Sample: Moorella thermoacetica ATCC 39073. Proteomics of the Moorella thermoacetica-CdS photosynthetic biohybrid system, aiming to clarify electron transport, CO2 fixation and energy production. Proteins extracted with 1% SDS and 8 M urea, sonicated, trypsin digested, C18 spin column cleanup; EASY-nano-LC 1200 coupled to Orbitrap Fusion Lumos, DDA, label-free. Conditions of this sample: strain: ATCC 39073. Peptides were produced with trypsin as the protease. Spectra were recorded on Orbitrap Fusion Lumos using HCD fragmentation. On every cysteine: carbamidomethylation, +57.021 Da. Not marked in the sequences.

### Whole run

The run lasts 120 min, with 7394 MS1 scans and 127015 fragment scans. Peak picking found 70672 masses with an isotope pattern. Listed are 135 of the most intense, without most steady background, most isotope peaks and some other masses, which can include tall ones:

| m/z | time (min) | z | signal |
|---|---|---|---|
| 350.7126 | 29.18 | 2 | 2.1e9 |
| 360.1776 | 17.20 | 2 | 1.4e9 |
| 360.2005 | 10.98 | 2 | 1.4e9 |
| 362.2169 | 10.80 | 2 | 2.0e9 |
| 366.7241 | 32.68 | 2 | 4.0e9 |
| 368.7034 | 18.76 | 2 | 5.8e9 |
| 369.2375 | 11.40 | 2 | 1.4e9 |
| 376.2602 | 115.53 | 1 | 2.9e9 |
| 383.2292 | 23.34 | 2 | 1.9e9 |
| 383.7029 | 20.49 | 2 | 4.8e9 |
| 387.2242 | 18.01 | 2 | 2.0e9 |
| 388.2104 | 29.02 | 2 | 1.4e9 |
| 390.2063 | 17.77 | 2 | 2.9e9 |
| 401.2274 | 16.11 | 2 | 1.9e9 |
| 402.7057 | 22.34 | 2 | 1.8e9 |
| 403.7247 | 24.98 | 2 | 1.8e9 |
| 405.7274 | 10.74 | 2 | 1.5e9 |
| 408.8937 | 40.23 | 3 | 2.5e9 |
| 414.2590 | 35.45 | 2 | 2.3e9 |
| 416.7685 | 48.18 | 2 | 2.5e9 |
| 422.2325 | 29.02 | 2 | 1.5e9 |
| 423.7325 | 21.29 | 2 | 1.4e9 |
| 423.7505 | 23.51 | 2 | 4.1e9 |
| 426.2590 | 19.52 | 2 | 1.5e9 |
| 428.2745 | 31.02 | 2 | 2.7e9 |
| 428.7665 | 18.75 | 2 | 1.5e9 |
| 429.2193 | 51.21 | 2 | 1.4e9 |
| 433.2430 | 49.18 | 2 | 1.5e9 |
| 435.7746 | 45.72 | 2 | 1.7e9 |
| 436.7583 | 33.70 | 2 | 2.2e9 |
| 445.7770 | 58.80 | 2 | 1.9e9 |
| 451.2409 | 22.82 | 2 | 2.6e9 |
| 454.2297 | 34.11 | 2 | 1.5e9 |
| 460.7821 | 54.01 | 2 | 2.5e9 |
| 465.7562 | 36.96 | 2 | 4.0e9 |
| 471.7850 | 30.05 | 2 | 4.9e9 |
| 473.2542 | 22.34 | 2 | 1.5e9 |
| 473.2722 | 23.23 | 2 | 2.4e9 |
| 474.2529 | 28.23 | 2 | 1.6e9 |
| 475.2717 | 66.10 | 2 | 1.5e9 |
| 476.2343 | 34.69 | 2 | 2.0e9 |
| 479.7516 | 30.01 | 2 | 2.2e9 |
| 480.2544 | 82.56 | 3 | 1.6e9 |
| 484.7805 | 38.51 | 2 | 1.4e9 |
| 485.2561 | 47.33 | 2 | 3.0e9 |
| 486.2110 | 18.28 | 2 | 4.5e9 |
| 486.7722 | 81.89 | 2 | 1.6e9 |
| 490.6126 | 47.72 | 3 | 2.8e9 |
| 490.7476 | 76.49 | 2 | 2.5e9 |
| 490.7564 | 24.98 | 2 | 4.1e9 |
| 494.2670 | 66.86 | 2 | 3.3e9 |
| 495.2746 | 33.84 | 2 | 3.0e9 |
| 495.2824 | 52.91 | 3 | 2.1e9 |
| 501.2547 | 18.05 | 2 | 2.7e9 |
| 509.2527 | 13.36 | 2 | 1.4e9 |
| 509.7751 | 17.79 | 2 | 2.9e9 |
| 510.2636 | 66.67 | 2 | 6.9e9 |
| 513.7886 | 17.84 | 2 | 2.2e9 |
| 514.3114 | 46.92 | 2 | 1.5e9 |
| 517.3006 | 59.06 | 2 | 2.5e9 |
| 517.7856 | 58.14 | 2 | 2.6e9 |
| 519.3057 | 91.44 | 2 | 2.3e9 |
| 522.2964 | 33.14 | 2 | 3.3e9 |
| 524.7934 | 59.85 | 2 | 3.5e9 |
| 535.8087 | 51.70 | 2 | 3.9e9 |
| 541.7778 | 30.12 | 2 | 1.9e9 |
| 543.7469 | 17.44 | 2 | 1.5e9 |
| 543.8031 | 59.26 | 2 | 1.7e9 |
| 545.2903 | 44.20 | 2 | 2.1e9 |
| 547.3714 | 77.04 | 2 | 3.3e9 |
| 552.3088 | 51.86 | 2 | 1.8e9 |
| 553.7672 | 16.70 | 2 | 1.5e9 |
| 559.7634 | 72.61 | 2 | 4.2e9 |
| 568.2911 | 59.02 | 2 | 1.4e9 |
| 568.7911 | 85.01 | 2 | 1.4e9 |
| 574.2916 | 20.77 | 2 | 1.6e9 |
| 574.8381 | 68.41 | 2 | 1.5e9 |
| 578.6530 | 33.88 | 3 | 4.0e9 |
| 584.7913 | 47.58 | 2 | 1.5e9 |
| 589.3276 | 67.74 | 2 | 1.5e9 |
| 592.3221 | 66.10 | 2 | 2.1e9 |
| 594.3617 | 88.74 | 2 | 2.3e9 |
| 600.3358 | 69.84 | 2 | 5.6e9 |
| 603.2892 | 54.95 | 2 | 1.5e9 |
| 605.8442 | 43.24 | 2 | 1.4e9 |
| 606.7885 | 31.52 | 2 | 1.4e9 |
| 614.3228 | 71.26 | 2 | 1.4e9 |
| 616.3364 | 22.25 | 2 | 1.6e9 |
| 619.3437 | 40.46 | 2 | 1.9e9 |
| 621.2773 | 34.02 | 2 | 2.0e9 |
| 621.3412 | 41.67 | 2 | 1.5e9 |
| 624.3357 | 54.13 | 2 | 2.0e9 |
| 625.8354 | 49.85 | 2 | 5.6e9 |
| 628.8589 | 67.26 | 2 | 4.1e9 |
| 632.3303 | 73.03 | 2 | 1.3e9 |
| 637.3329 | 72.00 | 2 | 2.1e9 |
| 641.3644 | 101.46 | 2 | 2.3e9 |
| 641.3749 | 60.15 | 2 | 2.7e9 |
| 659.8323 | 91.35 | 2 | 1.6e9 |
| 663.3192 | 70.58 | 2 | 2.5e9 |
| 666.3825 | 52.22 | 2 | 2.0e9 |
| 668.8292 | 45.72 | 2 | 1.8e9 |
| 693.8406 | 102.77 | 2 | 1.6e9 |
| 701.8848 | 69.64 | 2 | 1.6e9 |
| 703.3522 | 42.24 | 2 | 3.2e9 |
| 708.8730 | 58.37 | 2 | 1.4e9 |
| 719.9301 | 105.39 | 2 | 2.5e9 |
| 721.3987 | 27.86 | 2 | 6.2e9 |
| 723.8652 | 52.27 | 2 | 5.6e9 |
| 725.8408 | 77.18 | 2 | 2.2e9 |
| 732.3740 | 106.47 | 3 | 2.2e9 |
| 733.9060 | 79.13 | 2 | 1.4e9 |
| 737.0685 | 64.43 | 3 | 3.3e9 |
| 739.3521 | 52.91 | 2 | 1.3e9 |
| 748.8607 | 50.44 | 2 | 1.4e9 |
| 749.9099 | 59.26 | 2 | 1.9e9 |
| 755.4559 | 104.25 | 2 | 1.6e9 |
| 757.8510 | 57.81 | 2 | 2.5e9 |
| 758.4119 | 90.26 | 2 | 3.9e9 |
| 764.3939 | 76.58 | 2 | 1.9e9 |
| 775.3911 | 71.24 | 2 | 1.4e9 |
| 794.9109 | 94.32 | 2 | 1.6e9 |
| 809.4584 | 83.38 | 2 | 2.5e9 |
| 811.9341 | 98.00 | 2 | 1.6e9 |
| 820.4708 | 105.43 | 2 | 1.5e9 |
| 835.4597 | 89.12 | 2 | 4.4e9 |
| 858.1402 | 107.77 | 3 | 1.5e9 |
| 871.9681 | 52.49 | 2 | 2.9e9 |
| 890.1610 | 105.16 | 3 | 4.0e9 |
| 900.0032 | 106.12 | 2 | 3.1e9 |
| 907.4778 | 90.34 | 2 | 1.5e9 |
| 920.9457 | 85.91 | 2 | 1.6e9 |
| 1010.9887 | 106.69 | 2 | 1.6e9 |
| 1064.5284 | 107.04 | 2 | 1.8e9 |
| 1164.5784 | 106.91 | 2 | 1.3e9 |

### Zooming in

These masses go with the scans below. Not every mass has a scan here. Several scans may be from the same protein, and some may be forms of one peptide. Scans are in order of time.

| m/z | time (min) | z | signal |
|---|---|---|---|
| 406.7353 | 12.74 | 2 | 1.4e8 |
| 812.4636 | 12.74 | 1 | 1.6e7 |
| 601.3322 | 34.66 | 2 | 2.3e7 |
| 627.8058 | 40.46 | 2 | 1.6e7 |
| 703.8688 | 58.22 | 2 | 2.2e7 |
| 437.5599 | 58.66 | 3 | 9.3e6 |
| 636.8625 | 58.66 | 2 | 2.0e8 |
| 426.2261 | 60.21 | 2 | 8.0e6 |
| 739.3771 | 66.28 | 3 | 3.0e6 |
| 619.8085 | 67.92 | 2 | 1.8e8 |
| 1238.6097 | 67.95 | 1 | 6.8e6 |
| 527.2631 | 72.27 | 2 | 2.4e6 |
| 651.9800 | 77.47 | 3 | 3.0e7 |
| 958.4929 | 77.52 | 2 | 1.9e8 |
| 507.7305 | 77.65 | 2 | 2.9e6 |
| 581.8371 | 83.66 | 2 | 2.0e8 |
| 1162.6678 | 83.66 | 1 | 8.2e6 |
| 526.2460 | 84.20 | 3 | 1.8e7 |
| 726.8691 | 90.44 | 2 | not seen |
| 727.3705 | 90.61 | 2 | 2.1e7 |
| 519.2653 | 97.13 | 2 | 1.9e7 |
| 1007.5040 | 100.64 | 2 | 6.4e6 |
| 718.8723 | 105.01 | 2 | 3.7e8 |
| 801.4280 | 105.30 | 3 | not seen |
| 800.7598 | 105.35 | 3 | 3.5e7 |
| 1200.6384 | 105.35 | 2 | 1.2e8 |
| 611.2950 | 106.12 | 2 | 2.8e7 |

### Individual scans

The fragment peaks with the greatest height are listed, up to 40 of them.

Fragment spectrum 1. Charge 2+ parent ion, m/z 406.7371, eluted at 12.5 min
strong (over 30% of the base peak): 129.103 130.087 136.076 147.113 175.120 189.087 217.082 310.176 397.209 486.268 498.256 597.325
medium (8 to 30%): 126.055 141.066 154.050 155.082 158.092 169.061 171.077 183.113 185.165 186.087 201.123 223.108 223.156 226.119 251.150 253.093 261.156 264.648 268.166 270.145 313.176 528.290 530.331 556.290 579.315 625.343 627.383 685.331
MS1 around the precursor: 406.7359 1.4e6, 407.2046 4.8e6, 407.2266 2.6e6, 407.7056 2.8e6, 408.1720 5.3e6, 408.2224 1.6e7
Marked peaks:
y1-H2O: 129.103
y1-NH3: 130.087
y1: 147.113
a2: 158.092
b2-NH3: 169.061
b2: 186.087
y2: 261.156
y5: 530.331
y6: 627.383
Leading candidate: ANPGLVNK
Chance of being right: 98%
Protein: Aspartyl/glutamyl-tRNA(Asn/Gln) amidotransferase subunit B (gatB, Q2RGY5)

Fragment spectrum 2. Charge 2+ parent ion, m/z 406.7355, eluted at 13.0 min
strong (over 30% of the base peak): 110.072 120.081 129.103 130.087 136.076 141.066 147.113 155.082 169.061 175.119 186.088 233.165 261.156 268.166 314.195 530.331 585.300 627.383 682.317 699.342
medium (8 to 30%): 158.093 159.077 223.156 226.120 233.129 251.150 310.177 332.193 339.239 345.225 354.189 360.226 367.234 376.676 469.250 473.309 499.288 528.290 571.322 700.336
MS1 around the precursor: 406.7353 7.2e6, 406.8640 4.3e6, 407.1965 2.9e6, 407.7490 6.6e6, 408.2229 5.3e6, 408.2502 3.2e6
Same precursor as scan 1 and at about the same time. Shared peaks include that scan's b2, y1, y2, y5 and y6.
Marked peaks:
y1-H2O: 129.103
y1-NH3: 130.087
y1: 147.113
a2: 158.093
b2-NH3: 169.061
b2: 186.088
y2: 261.156
internal PGL: 268.166
y6^2: 314.195
y3: 360.226
internal PGLV: 367.234
y4: 473.309
y5: 530.331
y6: 627.383
Leading candidate: ANPGLVNK
Chance of being right: 99%
Protein: Aspartyl/glutamyl-tRNA(Asn/Gln) amidotransferase subunit B (gatB, Q2RGY5)

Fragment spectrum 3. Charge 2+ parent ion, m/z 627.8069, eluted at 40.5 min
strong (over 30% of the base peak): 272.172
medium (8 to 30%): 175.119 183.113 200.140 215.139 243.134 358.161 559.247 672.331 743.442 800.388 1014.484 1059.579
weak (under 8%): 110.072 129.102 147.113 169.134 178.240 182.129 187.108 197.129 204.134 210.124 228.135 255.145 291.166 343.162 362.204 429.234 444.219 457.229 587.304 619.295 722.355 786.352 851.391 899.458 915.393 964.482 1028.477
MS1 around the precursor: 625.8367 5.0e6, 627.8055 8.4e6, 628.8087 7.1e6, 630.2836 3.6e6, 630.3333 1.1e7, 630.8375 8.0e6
Marked peaks:
y1-H2O: 129.102
y1: 147.113
y2-NH3: 187.108
a2: 200.140
y2: 204.134
b2-H2O: 210.124
b2: 228.135
y3: 291.166
y4: 362.204
parent-NH3^2: 619.295
Leading candidate: QVLEEM[+15.9949]FASGK
Chance of being right: 90%
Protein: Aspartyl/glutamyl-tRNA(Asn/Gln) amidotransferase subunit B (gatB, Q2RGY5)

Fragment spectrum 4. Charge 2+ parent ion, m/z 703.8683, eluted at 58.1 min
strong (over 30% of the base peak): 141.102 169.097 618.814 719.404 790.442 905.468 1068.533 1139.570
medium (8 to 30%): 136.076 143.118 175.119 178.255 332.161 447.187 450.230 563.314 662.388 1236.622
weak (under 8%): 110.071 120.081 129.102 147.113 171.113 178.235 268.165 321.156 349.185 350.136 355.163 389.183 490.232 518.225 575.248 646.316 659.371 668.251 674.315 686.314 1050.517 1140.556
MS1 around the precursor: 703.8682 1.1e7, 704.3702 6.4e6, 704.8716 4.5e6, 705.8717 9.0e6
Marked peaks:
imm. Y: 136.076
internal PA-CO: 141.102
a2: 143.118
internal PA: 169.097
b2: 171.113
y1: 175.119
b3: 268.165
y3-NH3: 332.161
y3: 349.185
internal AYD: 350.136
internal PAYD: 447.187
y4: 450.230
internal PAYDA: 518.225
y5: 563.314
internal PAYDAG: 575.248
y12^2: 618.814
y6: 662.388
y7: 719.404
y8: 790.442
y9: 905.468
y10-H2O: 1050.517
y10: 1068.533
y11: 1139.570
y12: 1236.622
Leading candidate: GLPAYDAGVITSSR
Chance of being right: 99%
Protein: Aspartyl/glutamyl-tRNA(Asn/Gln) amidotransferase subunit B (gatB, Q2RGY5)

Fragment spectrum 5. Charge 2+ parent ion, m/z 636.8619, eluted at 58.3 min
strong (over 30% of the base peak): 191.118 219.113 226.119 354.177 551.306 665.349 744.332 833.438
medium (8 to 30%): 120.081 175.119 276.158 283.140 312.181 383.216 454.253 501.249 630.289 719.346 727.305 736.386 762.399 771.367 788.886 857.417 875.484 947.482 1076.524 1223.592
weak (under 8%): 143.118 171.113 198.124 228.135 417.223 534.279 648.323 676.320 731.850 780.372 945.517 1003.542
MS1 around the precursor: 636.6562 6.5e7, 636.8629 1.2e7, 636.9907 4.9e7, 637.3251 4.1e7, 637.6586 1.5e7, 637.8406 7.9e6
Marked peaks:
a2: 143.118
b2: 171.113
y8: 762.399
y9: 875.484
y10: 1003.542
Leading candidate: GLVQISDTAALGK
Chance of being right: 90%
Protein: Aspartyl/glutamyl-tRNA(Asn/Gln) amidotransferase subunit B (gatB, Q2RGY5)
Apparently also in the isolation window: AFIPQQFENPANPAAHR (3+), giving y1 175.119, b2 219.113, y2 312.181, y3 383.216, y4 454.253, y5 551.306, y6 665.349, y7 736.386, y8 833.438, y9 947.482, y10 1076.524, y11 1223.592

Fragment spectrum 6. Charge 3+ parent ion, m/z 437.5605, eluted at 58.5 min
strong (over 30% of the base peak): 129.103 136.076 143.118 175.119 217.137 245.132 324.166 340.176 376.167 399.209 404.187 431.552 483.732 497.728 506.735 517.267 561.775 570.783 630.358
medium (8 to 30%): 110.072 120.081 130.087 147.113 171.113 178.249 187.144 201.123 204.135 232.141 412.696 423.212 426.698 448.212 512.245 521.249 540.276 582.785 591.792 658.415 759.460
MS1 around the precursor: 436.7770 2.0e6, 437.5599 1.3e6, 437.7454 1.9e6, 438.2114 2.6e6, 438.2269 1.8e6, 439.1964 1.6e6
Marked peaks:
y1-H2O: 129.103
y1-NH3: 130.087
a2: 143.118
y1: 147.113
b2: 171.113
y2: 204.135
parent-H2O^3: 431.552
y9-H2O^2: 448.212
y10-H2O^2: 512.245
y10^2: 521.249
y11-H2O^2: 561.775
y11^2: 570.783
Leading candidate: GLVQISDTAALGK + a calcium ion in place of two protons (+37.947 Da) (site open)
Chance of being right: 40%
Runners-up: something unlisted (confidence 60%)
Protein: Aspartyl/glutamyl-tRNA(Asn/Gln) amidotransferase subunit B (gatB, Q2RGY5), if the peptide is right

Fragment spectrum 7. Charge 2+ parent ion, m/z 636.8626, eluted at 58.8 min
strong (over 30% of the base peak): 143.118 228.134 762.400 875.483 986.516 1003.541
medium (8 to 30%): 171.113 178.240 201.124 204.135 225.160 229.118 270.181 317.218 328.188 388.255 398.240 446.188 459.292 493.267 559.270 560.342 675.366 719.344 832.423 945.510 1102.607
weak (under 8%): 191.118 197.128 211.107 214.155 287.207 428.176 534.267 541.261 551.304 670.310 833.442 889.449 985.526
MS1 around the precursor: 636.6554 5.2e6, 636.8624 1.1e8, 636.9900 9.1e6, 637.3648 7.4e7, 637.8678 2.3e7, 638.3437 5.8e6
The same precursor as scan 5 and at about the same time. Recurring here: that scan's b2, y8, y9 and y10.
Marked peaks:
a2: 143.118
b2: 171.113
internal IS: 201.124
y2: 204.135
internal VQ: 228.134
b3: 270.181
y3: 317.218
y4: 388.255
b4: 398.240
y5: 459.292
y10-H2O^2: 493.267
y6: 560.342
y7: 675.366
y8: 762.400
y9: 875.483
y10-H2O: 985.526
y10-NH3: 986.516
y10: 1003.541
y11: 1102.607
Leading candidate: GLVQISDTAALGK
Chance of being right: 99%
Protein: Aspartyl/glutamyl-tRNA(Asn/Gln) amidotransferase subunit B (gatB, Q2RGY5)

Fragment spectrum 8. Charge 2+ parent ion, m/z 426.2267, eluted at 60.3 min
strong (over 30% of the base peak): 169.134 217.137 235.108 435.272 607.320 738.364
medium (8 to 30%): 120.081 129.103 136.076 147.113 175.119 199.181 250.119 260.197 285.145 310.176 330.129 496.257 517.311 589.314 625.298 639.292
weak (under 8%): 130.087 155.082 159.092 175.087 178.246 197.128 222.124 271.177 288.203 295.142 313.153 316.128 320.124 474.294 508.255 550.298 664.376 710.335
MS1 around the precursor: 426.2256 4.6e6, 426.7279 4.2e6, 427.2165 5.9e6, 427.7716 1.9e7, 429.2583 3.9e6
Marked peaks:
imm. F: 120.081
y1: 175.119
a2: 217.137
y2-NH3: 271.177
y2: 288.203
internal GDF: 320.124
y3: 435.272
y4: 550.298
y5-H2O: 589.314
y5: 607.320
y6: 738.364
Leading candidate: IMGDFLR
Chance of being right: 99%
Protein: Aspartyl/glutamyl-tRNA(Asn/Gln) amidotransferase subunit B (gatB, Q2RGY5)

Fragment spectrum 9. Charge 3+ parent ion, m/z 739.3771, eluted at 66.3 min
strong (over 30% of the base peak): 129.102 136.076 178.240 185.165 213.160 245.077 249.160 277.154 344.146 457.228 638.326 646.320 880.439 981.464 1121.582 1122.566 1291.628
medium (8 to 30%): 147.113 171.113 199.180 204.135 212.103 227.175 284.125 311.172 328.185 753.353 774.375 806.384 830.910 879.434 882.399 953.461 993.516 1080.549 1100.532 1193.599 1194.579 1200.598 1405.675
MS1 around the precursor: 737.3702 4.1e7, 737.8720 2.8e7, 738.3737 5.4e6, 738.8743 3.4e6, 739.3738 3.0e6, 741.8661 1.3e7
Marked peaks:
y1-H2O: 129.102
imm. Y: 136.076
y1: 147.113
a2: 185.165
y2: 204.135
internal NP: 212.103
b2: 213.160
internal DE: 245.077
internal PNV: 311.172
b3: 328.185
internal VDE: 344.146
b4: 457.228
y5: 638.326
y11^2: 646.320
y6: 753.353
y14^2: 774.375
y15^2: 830.910
y16^2: 880.439
y7: 882.399
y8: 981.464
y9: 1080.549
y10: 1194.579
y11: 1291.628
y12: 1405.675
Leading candidate: IVDEVLAANPNVVEDYRN[+0.9840]GK
Chance of being right: 98%
Protein: Aspartyl/glutamyl-tRNA(Asn/Gln) amidotransferase subunit B (gatB, Q2RGY5)

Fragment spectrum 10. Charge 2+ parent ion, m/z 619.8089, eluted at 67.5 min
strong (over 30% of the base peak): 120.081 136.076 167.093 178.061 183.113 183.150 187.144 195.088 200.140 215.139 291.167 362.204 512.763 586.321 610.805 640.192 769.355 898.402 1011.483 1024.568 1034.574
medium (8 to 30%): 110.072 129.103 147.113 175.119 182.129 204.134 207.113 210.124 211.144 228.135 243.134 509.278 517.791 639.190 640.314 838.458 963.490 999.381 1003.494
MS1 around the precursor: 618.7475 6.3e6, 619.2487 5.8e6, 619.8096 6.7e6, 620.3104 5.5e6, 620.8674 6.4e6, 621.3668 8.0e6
Against scan 3, this peptide measures about 16.00 Da lighter. Shared peaks include that scan's b2, y1, y2, y3 and y4.
Marked peaks:
imm. F: 120.081
y1-H2O: 129.103
y1: 147.113
a2: 200.140
y2: 204.134
b2-H2O: 210.124
b2: 228.135
y3: 291.167
y4: 362.204
y5: 509.278
parent-H2O^2: 610.805
y6: 640.314
y7: 769.355
y8: 898.402
y9: 1011.483
Leading candidate: QVLEEMFASGK
Chance of being right: 99%
Protein: Aspartyl/glutamyl-tRNA(Asn/Gln) amidotransferase subunit B (gatB, Q2RGY5)

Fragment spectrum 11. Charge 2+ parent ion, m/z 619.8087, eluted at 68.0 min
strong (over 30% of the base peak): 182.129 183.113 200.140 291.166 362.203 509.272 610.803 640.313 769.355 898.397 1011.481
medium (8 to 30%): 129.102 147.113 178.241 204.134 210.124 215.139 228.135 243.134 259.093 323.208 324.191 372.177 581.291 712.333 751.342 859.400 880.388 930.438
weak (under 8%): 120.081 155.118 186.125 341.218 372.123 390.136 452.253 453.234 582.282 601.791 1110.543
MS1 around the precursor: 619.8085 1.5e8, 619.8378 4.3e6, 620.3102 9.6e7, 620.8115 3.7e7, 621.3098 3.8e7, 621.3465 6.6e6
Same precursor as scan 10 and at about the same time. Shared peaks include that scan's y2, y3, y4, y5, y6, y7, y8 and y9.
Marked peaks:
imm. F: 120.081
y1-H2O: 129.102
y1: 147.113
y2-H2O: 186.125
a2: 200.140
y2: 204.134
b2-H2O: 210.124
internal LE-CO: 215.139
b2: 228.135
internal LE: 243.134
internal EE: 259.093
y3: 291.166
b3-H2O: 323.208
b3-NH3: 324.191
b3: 341.218
y4: 362.203
internal EEM-H2O: 372.123
internal LEE: 372.177
internal EEM: 390.136
b4-H2O: 452.253
b4-NH3: 453.234
y5: 509.272
b5-H2O: 581.291
b5-NH3: 582.282
parent-H2O^2: 610.803
y6: 640.313
b6-H2O: 712.333
y7-H2O: 751.342
y7: 769.355
b7-H2O: 859.400
y8-H2O: 880.388
y8: 898.397
b8-H2O: 930.438
y9: 1011.481
y10: 1110.543
Leading candidate: QVLEEMFASGK
Chance of being right: 99%
Protein: Aspartyl/glutamyl-tRNA(Asn/Gln) amidotransferase subunit B (gatB, Q2RGY5)

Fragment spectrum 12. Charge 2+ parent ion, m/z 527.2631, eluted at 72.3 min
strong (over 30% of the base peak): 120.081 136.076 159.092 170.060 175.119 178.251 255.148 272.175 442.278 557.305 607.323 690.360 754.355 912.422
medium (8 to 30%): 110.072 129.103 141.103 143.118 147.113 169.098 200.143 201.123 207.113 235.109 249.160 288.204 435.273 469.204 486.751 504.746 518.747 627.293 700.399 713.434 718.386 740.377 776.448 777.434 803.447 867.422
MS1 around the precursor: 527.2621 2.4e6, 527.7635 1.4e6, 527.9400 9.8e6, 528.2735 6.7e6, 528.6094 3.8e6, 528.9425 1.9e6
Relative to scan 8, the neutral mass is about 202.07 Da heavier. Shared peaks include that scan's y1, y2, y3 and y5.
Marked peaks:
imm. F: 120.081
imm. W: 159.092
y1: 175.119
a2: 272.175
y2: 288.204
y3: 435.273
parent-NH3^2: 518.747
y5: 607.323
y6-CH4SO: 690.360
y6: 754.355
y7-CH4SO: 803.447
Leading candidate: WIM[+15.9949]GDFLR
Chance of being right: 99%
Protein: Aspartyl/glutamyl-tRNA(Asn/Gln) amidotransferase subunit B (gatB, Q2RGY5)

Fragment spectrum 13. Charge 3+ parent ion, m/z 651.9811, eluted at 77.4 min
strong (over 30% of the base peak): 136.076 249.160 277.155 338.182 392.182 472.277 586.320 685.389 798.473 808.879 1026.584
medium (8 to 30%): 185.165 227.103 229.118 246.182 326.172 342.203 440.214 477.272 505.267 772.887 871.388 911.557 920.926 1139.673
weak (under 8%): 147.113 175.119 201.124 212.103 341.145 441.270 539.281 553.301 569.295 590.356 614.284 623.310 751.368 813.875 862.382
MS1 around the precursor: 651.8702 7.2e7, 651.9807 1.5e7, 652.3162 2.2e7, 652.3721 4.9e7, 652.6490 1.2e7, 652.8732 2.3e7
Marked peaks:
imm. Y: 136.076
y1: 175.119
a2: 185.165
y2: 338.182
y16^3: 614.284
y14^2: 813.875
y15-H2O^2: 862.382
y15^2: 871.388
y16^2: 920.926
Leading candidate: IVDEVLAANPNVVEDYR plus a calcium ion in place of two protons (+37.947 Da), site not determined
Chance of being right: 40%
Runners-up: something unlisted (confidence 60%)
Protein: Aspartyl/glutamyl-tRNA(Asn/Gln) amidotransferase subunit B (gatB, Q2RGY5), if the peptide is right

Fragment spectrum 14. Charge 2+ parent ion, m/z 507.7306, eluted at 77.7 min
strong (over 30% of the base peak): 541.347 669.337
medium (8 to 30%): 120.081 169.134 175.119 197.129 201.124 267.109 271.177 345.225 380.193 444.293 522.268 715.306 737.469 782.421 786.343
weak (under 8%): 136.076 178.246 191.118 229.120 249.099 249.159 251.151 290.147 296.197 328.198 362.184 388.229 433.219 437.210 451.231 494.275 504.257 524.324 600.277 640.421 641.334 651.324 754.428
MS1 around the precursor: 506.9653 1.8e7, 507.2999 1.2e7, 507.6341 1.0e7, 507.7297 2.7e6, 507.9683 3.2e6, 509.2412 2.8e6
Marked peaks:
imm. F: 120.081
imm. Y: 136.076
y1: 175.119
a2: 201.124
b2: 229.120
y2: 290.147
y3: 437.210
y4: 600.277
y5: 715.306
y6: 786.343
Leading candidate: DLADYFDR
Chance of being right: 99%
Protein: Aspartyl/glutamyl-tRNA(Asn/Gln) amidotransferase subunit B (gatB, Q2RGY5)
Apparently also in the isolation window: EHLAAFLPVPVVAR (3+), giving b2 267.109, y3 345.225, b3 380.193, y4 444.293, b4 451.231, b5 522.268, y5 541.347, b6 669.337, y7 737.469, b7 782.421

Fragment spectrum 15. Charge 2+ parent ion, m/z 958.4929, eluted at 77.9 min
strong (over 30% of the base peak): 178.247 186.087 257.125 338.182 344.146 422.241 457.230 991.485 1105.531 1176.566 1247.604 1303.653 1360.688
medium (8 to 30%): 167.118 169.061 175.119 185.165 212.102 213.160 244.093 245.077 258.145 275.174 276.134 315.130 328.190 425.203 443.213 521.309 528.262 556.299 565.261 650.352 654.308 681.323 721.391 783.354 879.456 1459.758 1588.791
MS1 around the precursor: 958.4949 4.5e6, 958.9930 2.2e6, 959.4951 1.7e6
Compared with scan 9, this peptide measures about 300.14 Da lighter. Shared peaks include that scan's b2, b3 and b4. Moved by the same mass: scan 9's y5 to 338.182 (y2 here), y8 to 681.323 (y5 here), y11 to 991.485 (y8 here), y12 to 1105.531 (y9 here).
Marked peaks:
y1: 175.119
a2: 185.165
internal AN: 186.087
internal NP: 212.102
b2: 213.160
internal DE: 245.077
internal AAN: 257.125
b3: 328.190
y2: 338.182
internal VDE: 344.146
internal VDEV: 443.213
b4: 457.230
b5: 556.299
internal PNVVED: 654.308
y5: 681.323
y8: 991.485
y9: 1105.531
y10: 1176.566
y11: 1247.604
y12: 1360.688
y13: 1459.758
y14: 1588.791
Leading candidate: IVDEVLAANPNVVEDYR
Chance of being right: 99%
Protein: Aspartyl/glutamyl-tRNA(Asn/Gln) amidotransferase subunit B (gatB, Q2RGY5)

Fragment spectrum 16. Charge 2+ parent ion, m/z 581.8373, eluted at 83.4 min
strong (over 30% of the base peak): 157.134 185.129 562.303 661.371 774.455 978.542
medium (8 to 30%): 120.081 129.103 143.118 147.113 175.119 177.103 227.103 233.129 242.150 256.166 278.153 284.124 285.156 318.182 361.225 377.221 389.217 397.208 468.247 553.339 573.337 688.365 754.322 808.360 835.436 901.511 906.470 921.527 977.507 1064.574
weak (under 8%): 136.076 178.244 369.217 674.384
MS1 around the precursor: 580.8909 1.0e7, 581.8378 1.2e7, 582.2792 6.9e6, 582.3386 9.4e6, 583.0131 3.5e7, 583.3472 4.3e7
Marked peaks:
imm. F: 120.081
y1-H2O: 129.103
y1: 147.113
a2: 157.134
b2: 185.129
b3: 242.150
y2: 278.153
internal VGQ: 285.156
internal LGF: 318.182
a4: 361.225
y3: 377.221
b4: 389.217
y5: 562.303
y6: 661.371
y7: 774.455
y8: 921.527
y9: 978.542
Leading candidate: ALGFLVGQVMK
Chance of being right: 99%
Protein: Aspartyl/glutamyl-tRNA(Asn/Gln) amidotransferase subunit B (gatB, Q2RGY5)

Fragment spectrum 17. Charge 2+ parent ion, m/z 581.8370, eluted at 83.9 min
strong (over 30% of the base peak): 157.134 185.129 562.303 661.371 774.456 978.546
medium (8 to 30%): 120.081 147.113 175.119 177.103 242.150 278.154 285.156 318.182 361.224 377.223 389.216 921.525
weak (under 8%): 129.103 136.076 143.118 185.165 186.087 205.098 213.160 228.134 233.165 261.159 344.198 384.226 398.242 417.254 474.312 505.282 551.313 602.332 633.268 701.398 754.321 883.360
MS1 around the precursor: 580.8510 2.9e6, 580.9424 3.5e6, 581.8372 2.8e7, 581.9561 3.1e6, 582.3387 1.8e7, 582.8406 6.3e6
The same precursor as scan 16. The peaks in common include that scan's y1, y2, y3, y5, y6, y7, y8 and y9.
Marked peaks:
imm. F: 120.081
y1-H2O: 129.103
y1: 147.113
a2: 157.134
internal GF-CO: 177.103
b2: 185.129
internal LV-CO: 185.165
internal GQ: 186.087
internal GF: 205.098
internal LV: 213.160
internal QV: 228.134
internal FL-CO: 233.165
b3: 242.150
internal FL: 261.159
y2: 278.154
internal VGQ: 285.156
internal LGF: 318.182
a4: 361.224
y3: 377.223
internal VGQV: 384.226
b4: 389.216
internal LVGQ: 398.242
y4: 505.282
y5: 562.303
y6: 661.371
y7: 774.456
y8: 921.525
y9: 978.546
Leading candidate: ALGFLVGQVMK
Chance of being right: 99%
Protein: Aspartyl/glutamyl-tRNA(Asn/Gln) amidotransferase subunit B (gatB, Q2RGY5)

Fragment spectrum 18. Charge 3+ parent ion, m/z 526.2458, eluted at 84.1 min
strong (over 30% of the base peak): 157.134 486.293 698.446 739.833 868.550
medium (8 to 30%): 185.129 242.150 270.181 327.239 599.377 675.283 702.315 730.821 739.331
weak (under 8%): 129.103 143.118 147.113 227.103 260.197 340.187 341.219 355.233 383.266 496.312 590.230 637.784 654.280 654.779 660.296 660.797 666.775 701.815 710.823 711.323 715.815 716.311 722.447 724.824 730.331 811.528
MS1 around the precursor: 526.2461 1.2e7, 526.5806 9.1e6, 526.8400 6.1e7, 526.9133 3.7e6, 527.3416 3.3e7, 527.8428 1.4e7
Marked peaks: none
Leading candidate: no reliable match

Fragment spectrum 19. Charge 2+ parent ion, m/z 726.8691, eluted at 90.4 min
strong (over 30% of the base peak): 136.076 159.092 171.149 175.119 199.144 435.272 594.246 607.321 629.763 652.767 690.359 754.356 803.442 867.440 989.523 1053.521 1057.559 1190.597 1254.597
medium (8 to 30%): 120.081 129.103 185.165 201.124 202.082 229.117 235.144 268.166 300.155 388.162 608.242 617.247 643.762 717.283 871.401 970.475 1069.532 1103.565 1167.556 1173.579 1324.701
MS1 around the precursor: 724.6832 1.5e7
Compared with scan 12, this peptide measures about 399.21 Da heavier. Recurring here: scan 12's y1, y3, y5 and y6.
Marked peaks:
imm. F: 120.081
imm. W: 159.092
a2: 171.149
y1: 175.119
b2: 199.144
internal SN: 202.082
b3-H2O: 268.166
internal SNW: 388.162
y3: 435.272
y5: 607.321
y6-CH4SO: 690.359
y6: 754.356
y7-CH4SO: 803.442
y7: 867.440
y8-CH4SO: 989.523
y8: 1053.521
y9-CH4SO: 1103.565
y9: 1167.556
y10-CH4SO: 1190.597
y10: 1254.597
Leading candidate: VVSNWIM[+15.9949]GDFLR
Chance of being right: 99%
Protein: Aspartyl/glutamyl-tRNA(Asn/Gln) amidotransferase subunit B (gatB, Q2RGY5)

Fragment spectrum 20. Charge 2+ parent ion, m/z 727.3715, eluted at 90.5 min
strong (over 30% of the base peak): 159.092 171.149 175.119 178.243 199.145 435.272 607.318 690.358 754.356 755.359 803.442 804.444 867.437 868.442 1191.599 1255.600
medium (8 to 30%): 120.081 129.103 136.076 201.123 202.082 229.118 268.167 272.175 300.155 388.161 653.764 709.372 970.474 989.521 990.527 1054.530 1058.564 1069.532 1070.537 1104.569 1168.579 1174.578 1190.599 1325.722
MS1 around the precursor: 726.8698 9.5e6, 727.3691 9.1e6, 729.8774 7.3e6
Marked peaks:
imm. F: 120.081
imm. W: 159.092
a2: 171.149
y1: 175.119
b2: 199.145
b3-H2O: 268.167
internal SNW: 388.161
y3: 435.272
y5: 607.318
y6-CH4SO: 690.358
y6: 754.356
y6 iso1: 755.359
y7-CH4SO: 803.442
y7-CH4SO iso1: 804.444
y7: 867.437
y7 iso1: 868.442
y8-CH4SO: 989.521
y8-CH4SO iso1: 990.527
y10-CH4SO: 1190.599
y10-CH4SO iso1: 1191.599
Leading candidate: VVSNWIM[+15.9949]GDFLR via the M+1 peak
Chance of being right: 99%
Protein: Aspartyl/glutamyl-tRNA(Asn/Gln) amidotransferase subunit B (gatB, Q2RGY5)

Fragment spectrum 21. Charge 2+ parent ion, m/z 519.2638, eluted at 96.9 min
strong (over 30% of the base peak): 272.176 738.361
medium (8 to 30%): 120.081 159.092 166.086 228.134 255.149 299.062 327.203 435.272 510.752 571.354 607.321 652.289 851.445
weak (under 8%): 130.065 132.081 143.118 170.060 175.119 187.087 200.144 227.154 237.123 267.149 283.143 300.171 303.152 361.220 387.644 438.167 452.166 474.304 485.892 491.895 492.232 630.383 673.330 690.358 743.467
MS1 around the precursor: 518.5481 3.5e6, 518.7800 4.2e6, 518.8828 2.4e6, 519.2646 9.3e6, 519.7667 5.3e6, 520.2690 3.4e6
Relative to scan 12, this peptide measures about 16.00 Da lighter. Recurring here: scan 12's y1, y3 and y5. Shifted by that mass: scan 12's y6 to 738.361.
Marked peaks:
imm. F: 120.081
imm. W: 159.092
y1: 175.119
a2: 272.176
b2: 300.171
y3: 435.272
parent-NH3^2: 510.752
y5: 607.321
y6: 738.361
y7: 851.445
Leading candidate: WIMGDFLR
Chance of being right: 99%
Protein: Aspartyl/glutamyl-tRNA(Asn/Gln) amidotransferase subunit B (gatB, Q2RGY5)

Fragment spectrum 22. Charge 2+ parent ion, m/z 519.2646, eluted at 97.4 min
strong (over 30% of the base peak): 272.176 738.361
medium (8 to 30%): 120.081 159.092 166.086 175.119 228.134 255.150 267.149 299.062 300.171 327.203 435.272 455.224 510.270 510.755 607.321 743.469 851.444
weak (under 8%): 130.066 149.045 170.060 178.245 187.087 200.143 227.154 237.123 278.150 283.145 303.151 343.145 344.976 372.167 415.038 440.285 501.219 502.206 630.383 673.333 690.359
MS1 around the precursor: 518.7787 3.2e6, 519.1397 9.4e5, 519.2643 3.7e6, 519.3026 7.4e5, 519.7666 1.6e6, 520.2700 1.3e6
The same precursor as scan 21. The peaks in common include scan 21's b2, y1, y3, y5, y6 and y7.
Marked peaks:
imm. F: 120.081
imm. W: 159.092
y1: 175.119
a2: 272.176
b2: 300.171
y3: 435.272
parent-NH3^2: 510.755
y5: 607.321
y6: 738.361
y7: 851.444
Leading candidate: WIMGDFLR
Chance of being right: 99%
Protein: Aspartyl/glutamyl-tRNA(Asn/Gln) amidotransferase subunit B (gatB, Q2RGY5)

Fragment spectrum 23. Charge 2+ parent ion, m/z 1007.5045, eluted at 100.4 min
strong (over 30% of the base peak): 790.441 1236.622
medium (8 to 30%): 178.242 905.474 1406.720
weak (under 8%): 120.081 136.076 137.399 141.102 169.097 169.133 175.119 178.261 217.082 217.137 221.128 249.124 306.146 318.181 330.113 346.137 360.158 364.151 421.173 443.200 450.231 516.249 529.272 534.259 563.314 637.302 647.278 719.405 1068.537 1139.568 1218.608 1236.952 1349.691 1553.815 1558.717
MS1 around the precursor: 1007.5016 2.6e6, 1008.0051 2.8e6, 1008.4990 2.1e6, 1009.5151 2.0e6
Against scan 4, this peptide measures about 607.27 Da heavier. Shared peaks include that scan's y4, y5, y7, y8, y9, y10, y11 and y12.
Marked peaks:
imm. F: 120.081
imm. Y: 136.076
internal PA-CO: 141.102
internal PA: 169.097
y1: 175.119
internal DT: 217.082
a2: 217.137
internal TF-CO: 221.128
internal TF: 249.124
internal TFG: 306.146
internal FGL: 318.181
internal DTF-H2O: 346.137
b3: 360.158
internal DTF: 364.151
internal DTFG: 421.173
b4-H2O: 443.200
y4: 450.231
y5: 563.314
y7: 719.405
y8: 790.441
y9: 905.474
y10: 1068.537
y11: 1139.568
y12-H2O: 1218.608
y12: 1236.622
y14: 1406.720
Leading candidate: LMDTFGLPAYDAGVITSSR
Chance of being right: 99%
Protein: Aspartyl/glutamyl-tRNA(Asn/Gln) amidotransferase subunit B (gatB, Q2RGY5)

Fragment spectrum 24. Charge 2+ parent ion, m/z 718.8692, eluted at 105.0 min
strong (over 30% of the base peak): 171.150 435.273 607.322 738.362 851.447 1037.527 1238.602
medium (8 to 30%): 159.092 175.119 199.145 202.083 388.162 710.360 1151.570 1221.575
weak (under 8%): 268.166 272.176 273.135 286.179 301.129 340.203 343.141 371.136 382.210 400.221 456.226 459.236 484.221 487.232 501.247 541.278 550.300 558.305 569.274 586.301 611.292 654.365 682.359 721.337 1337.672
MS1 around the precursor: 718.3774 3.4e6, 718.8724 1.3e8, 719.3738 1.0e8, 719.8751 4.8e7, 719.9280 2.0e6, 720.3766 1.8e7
Compared with scan 19, the neutral mass is about 16.00 Da lighter. Recurring here: scan 19's b2, y1, y3 and y5. Moved by the same mass: that scan's y6 to 738.362, y7 to 851.447, y8 to 1037.527, y9 to 1151.570, y10 to 1238.602.
Marked peaks:
imm. W: 159.092
a2: 171.150
y1: 175.119
b2: 199.145
internal SN: 202.083
b3-H2O: 268.166
internal NW-CO: 273.135
b3: 286.179
internal NW: 301.129
b4-H2O: 382.210
internal SNW: 388.162
b4: 400.221
y3: 435.273
internal VSNW: 487.232
internal SNWI: 501.247
y4: 550.300
a5: 558.305
b5-NH3: 569.274
b5: 586.301
y5: 607.322
y10-NH3^2: 611.292
b6-NH3: 682.359
parent-NH3^2: 710.360
y6-NH3: 721.337
y6: 738.362
y7: 851.447
y8: 1037.527
y9: 1151.570
y10-NH3: 1221.575
y10: 1238.602
y11: 1337.672
Leading candidate: VVSNWIMGDFLR
Chance of being right: 99%
Protein: Aspartyl/glutamyl-tRNA(Asn/Gln) amidotransferase subunit B (gatB, Q2RGY5)

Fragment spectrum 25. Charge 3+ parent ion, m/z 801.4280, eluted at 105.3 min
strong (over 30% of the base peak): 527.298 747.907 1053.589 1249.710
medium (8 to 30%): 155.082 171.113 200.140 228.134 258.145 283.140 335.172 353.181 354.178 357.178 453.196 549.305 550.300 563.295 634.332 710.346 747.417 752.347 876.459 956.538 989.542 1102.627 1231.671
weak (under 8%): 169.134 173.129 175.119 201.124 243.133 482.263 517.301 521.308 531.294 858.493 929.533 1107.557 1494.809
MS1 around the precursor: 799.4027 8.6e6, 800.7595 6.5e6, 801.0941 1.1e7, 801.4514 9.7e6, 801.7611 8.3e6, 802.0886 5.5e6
Marked peaks:
a2: 200.140
b2: 228.134
y2-NH3: 258.145
b3: 357.178
y4: 517.301
b7: 710.346
y13^2: 747.907
y7: 858.493
y8: 929.533
y13: 1494.809
Leading candidate: NLEPGQAPVPPEELADLLELQK via the M+2 peak
Chance of being right: 90%
Protein: Aspartyl/glutamyl-tRNA(Asn/Gln) amidotransferase subunit B (gatB, Q2RGY5)

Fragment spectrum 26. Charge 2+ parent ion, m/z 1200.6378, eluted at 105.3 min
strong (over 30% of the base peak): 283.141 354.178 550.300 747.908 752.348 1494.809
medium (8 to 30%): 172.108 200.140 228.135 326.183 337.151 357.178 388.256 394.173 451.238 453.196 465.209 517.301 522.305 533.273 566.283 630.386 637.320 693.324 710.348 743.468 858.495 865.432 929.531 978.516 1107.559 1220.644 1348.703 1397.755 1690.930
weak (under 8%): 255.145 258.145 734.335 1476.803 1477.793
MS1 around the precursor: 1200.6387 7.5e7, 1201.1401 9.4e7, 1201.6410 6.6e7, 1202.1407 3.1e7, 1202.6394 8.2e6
Marked peaks:
a2: 200.140
b2: 228.135
y2-NH3: 258.145
internal PGQ: 283.141
internal PGQA: 354.178
b3: 357.178
y3: 388.256
internal PPEE: 453.196
y4: 517.301
internal PGQAPV: 550.300
internal PPEEL: 566.283
y5: 630.386
internal PPEELA: 637.320
b7-NH3: 693.324
b7: 710.348
y6: 743.468
y13^2: 747.908
y7: 858.495
y8: 929.531
y12: 1397.755
y13-H2O: 1476.803
y13-NH3: 1477.793
y13: 1494.809
y15: 1690.930
Leading candidate: NLEPGQAPVPPEELADLLELQK
Chance of being right: 99%
Protein: Aspartyl/glutamyl-tRNA(Asn/Gln) amidotransferase subunit B (gatB, Q2RGY5)

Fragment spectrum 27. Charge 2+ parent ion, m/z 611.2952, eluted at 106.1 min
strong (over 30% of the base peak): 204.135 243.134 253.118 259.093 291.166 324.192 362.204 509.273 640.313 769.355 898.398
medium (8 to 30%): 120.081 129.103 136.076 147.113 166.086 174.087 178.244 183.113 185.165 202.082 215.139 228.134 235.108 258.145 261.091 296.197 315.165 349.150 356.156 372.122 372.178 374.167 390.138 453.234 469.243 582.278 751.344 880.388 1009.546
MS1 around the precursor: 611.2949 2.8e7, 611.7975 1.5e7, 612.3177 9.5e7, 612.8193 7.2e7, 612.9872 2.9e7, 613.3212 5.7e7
Compared with scan 11, the neutral mass is about 17.03 Da lighter. Recurring here: scan 11's y1, y2, y3, y4, y5, y6, y7 and y8. Moved by the same mass: that scan's b3 to 324.192.
Marked peaks:
imm. F: 120.081
y1-H2O: 129.103
y1: 147.113
a2: 183.113
y2: 204.135
internal LE-CO: 215.139
internal LE: 243.134
internal EE: 259.093
internal EM: 261.091
y3: 291.166
a3: 296.197
b3: 324.192
y4: 362.204
internal LEE: 372.178
b4: 453.234
y5: 509.273
b5: 582.278
y6: 640.313
y7-H2O: 751.344
y7: 769.355
y8-H2O: 880.388
y8: 898.398
Leading candidate: [-17.0265]-QVLEEMFASGK
Chance of being right: 99%
Protein: Aspartyl/glutamyl-tRNA(Asn/Gln) amidotransferase subunit B (gatB, Q2RGY5)

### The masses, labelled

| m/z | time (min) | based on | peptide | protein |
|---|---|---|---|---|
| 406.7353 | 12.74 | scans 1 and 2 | ANPGLVNK | gatB |
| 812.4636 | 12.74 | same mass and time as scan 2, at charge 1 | ANPGLVNK | gatB |
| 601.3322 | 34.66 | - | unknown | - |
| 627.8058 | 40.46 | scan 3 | QVLEEM[+15.9949]FASGK | gatB |
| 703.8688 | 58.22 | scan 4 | GLPAYDAGVITSSR | gatB |
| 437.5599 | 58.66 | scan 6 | GLVQISDTAALGK with a calcium ion in place of two protons (+37.947 Da) (unlocalised) (only a guess) | gatB, if the peptide is right |
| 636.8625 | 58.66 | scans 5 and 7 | GLVQISDTAALGK | gatB |
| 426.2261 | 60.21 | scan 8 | IMGDFLR | gatB |
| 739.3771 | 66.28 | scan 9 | IVDEVLAANPNVVEDYRN[+0.9840]GK | gatB |
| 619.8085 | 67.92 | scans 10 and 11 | QVLEEMFASGK | gatB |
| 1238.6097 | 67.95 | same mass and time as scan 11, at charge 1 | QVLEEMFASGK | gatB |
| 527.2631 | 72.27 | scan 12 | WIM[+15.9949]GDFLR | gatB |
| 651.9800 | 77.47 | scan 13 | IVDEVLAANPNVVEDYR and a calcium ion in place of two protons (+37.947 Da), position not fixed by the fragments (only a guess) | gatB, if the peptide is right |
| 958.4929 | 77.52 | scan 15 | IVDEVLAANPNVVEDYR | gatB |
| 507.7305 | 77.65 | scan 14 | DLADYFDR | gatB |
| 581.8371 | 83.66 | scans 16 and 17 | ALGFLVGQVMK | gatB |
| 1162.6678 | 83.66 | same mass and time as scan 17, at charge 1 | ALGFLVGQVMK | gatB |
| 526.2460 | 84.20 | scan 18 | unknown | - |
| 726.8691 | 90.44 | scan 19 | VVSNWIM[+15.9949]GDFLR | gatB |
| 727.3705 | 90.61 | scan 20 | VVSNWIM[+15.9949]GDFLR via the M+1 peak | gatB |
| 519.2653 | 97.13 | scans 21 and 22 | WIMGDFLR | gatB |
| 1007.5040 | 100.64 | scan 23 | LMDTFGLPAYDAGVITSSR | gatB |
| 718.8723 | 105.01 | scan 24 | VVSNWIMGDFLR | gatB |
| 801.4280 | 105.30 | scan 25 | NLEPGQAPVPPEELADLLELQK via the M+2 peak | gatB |
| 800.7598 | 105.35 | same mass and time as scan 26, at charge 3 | NLEPGQAPVPPEELADLLELQK | gatB |
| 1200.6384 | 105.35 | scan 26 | NLEPGQAPVPPEELADLLELQK | gatB |
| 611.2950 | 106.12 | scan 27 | [-17.0265]-QVLEEMFASGK | gatB |

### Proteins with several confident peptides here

- Scans 1, 2, 3, 4, 5, 7, 8, 9, 10, 11, 12, 14, 15, 16, 17, 19, 20, 21, 22, 23, 24, 25, 26 and 27: 13 peptides of Aspartyl/glutamyl-tRNA(Asn/Gln) amidotransferase subunit B (gatB, Q2RGY5). These scans cover residues 307-333, 343-354, 360-381, 392-402, 412-444, 447-457 and 463-470 of its 476 residues. Scans 6 and 13 may belong here too.